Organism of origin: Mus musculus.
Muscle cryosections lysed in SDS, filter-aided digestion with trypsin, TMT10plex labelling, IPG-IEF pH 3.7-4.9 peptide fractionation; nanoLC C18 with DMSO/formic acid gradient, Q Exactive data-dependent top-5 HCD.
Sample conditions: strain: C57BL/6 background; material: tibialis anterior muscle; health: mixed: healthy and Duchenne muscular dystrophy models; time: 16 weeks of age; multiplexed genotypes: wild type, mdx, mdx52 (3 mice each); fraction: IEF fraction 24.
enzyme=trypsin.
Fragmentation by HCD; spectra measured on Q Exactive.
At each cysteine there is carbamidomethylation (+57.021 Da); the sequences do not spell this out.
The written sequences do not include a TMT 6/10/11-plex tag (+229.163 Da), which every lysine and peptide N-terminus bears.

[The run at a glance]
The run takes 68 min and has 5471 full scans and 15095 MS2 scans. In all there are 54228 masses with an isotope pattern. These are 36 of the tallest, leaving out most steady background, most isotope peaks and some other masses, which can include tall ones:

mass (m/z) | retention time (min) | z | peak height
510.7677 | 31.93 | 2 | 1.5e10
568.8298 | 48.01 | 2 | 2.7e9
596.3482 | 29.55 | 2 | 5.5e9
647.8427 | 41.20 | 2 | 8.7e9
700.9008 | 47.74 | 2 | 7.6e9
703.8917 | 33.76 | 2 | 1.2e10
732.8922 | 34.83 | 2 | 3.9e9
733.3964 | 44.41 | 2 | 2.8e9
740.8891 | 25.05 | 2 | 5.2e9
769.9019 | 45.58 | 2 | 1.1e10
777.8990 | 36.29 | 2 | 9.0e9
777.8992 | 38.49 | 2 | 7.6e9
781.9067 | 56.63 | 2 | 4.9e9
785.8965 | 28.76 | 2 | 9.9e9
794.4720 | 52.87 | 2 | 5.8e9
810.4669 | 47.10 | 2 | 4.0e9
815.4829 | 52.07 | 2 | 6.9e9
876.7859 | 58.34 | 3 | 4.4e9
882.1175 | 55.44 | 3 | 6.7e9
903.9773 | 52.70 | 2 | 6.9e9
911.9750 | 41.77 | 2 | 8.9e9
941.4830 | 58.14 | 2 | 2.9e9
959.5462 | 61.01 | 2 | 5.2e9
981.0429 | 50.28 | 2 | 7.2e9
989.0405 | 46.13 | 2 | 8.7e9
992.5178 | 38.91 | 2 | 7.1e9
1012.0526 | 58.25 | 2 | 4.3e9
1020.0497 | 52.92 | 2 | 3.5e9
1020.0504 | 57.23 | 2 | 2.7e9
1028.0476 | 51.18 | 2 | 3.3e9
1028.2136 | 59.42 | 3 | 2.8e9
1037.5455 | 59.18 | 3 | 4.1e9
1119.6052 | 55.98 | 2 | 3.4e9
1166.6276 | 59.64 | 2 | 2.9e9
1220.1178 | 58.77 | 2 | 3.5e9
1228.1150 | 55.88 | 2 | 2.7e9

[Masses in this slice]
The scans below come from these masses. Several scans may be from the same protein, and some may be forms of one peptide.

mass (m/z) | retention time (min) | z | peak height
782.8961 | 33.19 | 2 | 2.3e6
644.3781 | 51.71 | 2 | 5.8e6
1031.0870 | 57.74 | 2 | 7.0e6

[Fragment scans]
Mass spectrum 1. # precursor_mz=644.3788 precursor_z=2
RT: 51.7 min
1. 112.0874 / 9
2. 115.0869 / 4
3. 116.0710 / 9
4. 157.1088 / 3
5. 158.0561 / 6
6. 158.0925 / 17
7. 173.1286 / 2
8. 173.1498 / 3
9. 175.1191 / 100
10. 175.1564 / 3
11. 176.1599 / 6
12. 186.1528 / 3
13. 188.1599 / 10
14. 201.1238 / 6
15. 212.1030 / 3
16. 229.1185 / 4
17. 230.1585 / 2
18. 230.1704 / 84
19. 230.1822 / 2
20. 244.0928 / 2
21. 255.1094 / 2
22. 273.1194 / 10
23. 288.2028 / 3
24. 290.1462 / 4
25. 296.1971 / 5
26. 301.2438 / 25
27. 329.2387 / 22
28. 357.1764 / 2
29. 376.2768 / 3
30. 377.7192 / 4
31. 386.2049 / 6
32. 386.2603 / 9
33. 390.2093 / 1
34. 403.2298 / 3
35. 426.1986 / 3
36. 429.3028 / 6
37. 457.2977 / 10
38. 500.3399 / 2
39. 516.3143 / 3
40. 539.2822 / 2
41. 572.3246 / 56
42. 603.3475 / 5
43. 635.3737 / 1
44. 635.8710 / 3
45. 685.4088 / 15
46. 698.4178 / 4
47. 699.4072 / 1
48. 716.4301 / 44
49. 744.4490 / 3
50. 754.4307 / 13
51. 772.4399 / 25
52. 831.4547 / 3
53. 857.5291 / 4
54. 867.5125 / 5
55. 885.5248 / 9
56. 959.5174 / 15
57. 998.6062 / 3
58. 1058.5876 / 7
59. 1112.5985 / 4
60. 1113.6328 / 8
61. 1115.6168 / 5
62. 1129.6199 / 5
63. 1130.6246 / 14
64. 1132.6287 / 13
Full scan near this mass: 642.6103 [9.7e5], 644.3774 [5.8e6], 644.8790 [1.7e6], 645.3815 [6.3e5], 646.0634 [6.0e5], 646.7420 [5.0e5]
Fragment annotation:
112.09 imm(R-NH3)
157.11 y1-H2O+
158.09 y1-NH3+
173.13 int(LS-CO)
175.12 y1+
201.12 int(LS)
229.12 int(DL)
230.17 tag ion
244.09 int(GAD)
273.12 y2-NH3+
290.15 y2+
301.24 a1+
329.24 b1+
357.18 int(GADL)
386.20 y3-NH3+
386.26 b2+
403.23 y3+
429.30 a3+
457.30 b3+
516.31 y4+
572.32 b4+
603.35 y5+
635.37 precursor-H2O++
685.41 b5+
698.42 y6-H2O+
699.41 y6-NH3+
716.43 y6+
744.45 a6+
754.43 b6-H2O+
772.44 b6+
831.45 y7+
857.53 a7+
867.51 b7-H2O+
885.52 b7+
959.52 y9+
998.61 b8+
1113.63 b9+
Hits:
1) VGADLSLLDR	0.99
From: Nuclear factor NF-kappa-B p105 subunit (Nfkb1, P25799)

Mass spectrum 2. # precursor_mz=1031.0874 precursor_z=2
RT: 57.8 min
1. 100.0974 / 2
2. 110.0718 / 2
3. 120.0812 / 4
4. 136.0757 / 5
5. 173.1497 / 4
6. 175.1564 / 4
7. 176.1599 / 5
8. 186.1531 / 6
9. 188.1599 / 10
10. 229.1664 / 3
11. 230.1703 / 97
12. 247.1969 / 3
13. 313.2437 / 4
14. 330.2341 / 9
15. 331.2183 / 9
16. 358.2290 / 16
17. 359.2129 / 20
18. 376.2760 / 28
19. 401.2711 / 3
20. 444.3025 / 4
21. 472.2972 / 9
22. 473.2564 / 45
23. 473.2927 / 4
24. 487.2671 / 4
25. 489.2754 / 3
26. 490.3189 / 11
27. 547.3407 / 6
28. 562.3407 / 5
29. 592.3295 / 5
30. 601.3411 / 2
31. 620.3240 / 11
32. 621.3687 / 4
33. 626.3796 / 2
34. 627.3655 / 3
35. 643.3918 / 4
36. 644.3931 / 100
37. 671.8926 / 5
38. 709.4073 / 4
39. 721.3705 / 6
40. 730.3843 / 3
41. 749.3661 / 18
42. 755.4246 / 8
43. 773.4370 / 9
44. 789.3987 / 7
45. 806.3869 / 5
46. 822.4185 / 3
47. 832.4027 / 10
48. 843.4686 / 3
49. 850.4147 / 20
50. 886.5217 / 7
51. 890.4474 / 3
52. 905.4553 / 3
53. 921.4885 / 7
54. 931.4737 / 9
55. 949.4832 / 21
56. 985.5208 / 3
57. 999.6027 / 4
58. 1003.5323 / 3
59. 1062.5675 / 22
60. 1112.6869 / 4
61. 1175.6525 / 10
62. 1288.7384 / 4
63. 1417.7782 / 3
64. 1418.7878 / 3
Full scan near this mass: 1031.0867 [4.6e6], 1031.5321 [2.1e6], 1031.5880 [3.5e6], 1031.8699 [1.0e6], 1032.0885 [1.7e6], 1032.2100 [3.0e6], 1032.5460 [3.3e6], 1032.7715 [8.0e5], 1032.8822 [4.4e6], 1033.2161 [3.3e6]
Fragment annotation:
120.08 imm(F)
230.17 tag ion
330.23 a1+
358.23 b1+
376.28 y1+
473.26 b2+
473.29 y2-NH3+
490.32 y2+
547.34 y3+
592.33 a3+
620.32 b3+
626.38 y4-H2O+
627.37 y4-NH3+
644.39 y4+
721.37 a4+
749.37 b4+
755.42 y5-H2O+
773.44 y5+
822.42 a5+
832.40 b5-H2O+
843.47 y13-H2O++
850.41 b5+
886.52 y6+
921.49 a6+
931.47 b6-H2O+
949.48 b6+
999.60 y7+
1062.57 b7+
1112.69 y8+
1175.65 b8+
1288.74 b9+
1417.78 b10+
1418.79 b10+ iso1
Hits:
1) QDFETVLLLEPGNK	0.99
From: RNA polymerase II-associated protein 3 (Rpap3, Q9D706)

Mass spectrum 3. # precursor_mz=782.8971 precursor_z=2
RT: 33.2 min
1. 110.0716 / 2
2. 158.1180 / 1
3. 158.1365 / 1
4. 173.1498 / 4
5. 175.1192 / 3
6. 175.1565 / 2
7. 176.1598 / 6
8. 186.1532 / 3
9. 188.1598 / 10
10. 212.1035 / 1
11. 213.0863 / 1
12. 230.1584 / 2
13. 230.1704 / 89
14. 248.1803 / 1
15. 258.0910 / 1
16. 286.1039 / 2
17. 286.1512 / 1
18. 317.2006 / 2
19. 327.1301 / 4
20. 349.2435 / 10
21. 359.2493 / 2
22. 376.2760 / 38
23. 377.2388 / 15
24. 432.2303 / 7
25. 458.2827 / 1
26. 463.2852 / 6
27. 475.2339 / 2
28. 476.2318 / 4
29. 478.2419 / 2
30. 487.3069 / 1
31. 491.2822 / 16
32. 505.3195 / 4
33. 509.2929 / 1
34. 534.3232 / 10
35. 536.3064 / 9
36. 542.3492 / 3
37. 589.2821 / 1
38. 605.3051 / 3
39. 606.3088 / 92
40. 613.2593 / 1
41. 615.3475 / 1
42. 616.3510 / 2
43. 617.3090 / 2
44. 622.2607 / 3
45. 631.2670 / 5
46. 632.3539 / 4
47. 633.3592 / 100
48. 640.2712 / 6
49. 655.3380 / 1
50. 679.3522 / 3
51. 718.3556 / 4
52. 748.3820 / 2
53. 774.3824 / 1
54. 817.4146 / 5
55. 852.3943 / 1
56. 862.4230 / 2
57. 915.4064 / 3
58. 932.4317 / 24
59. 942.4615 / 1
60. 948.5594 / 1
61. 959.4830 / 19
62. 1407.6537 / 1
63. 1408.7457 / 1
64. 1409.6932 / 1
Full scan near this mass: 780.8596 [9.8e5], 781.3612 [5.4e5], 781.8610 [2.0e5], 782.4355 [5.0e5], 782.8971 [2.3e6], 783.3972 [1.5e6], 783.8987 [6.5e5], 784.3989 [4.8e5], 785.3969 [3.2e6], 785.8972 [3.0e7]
Fragment annotation:
212.10 int(PN)
213.09 int(DP)
230.17 tag ion
258.09 int(PC)
327.13 int(NDP)
349.24 a1+
359.25 y1-NH3+
376.28 y1+
377.24 b1+
463.29 a2+
491.28 b2+
536.31 y2+
589.28 b3-NH3+
606.31 b3+
615.35 y3-H2O+
633.36 y3+
748.38 y4+
774.38 precursor-NH3++
862.42 y5+
915.41 b6-NH3+
932.43 b6+
942.46 y6-NH3+
959.48 y6+
Hits:
1) FNDPNDPCK	0.99
From: ATP-dependent RNA helicase SUPV3L1, mitochondrial (Supv3l1, Q80YD1)

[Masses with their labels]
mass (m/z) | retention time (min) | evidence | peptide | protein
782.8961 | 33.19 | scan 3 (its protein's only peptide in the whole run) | FNDPNDPCK | Supv3l1 (rests on one peptide)
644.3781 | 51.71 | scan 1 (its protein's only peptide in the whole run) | VGADLSLLDR | Nfkb1 (rests on one peptide)
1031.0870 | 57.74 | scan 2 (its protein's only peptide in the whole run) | QDFETVLLLEPGNK | Rpap3 (rests on one peptide)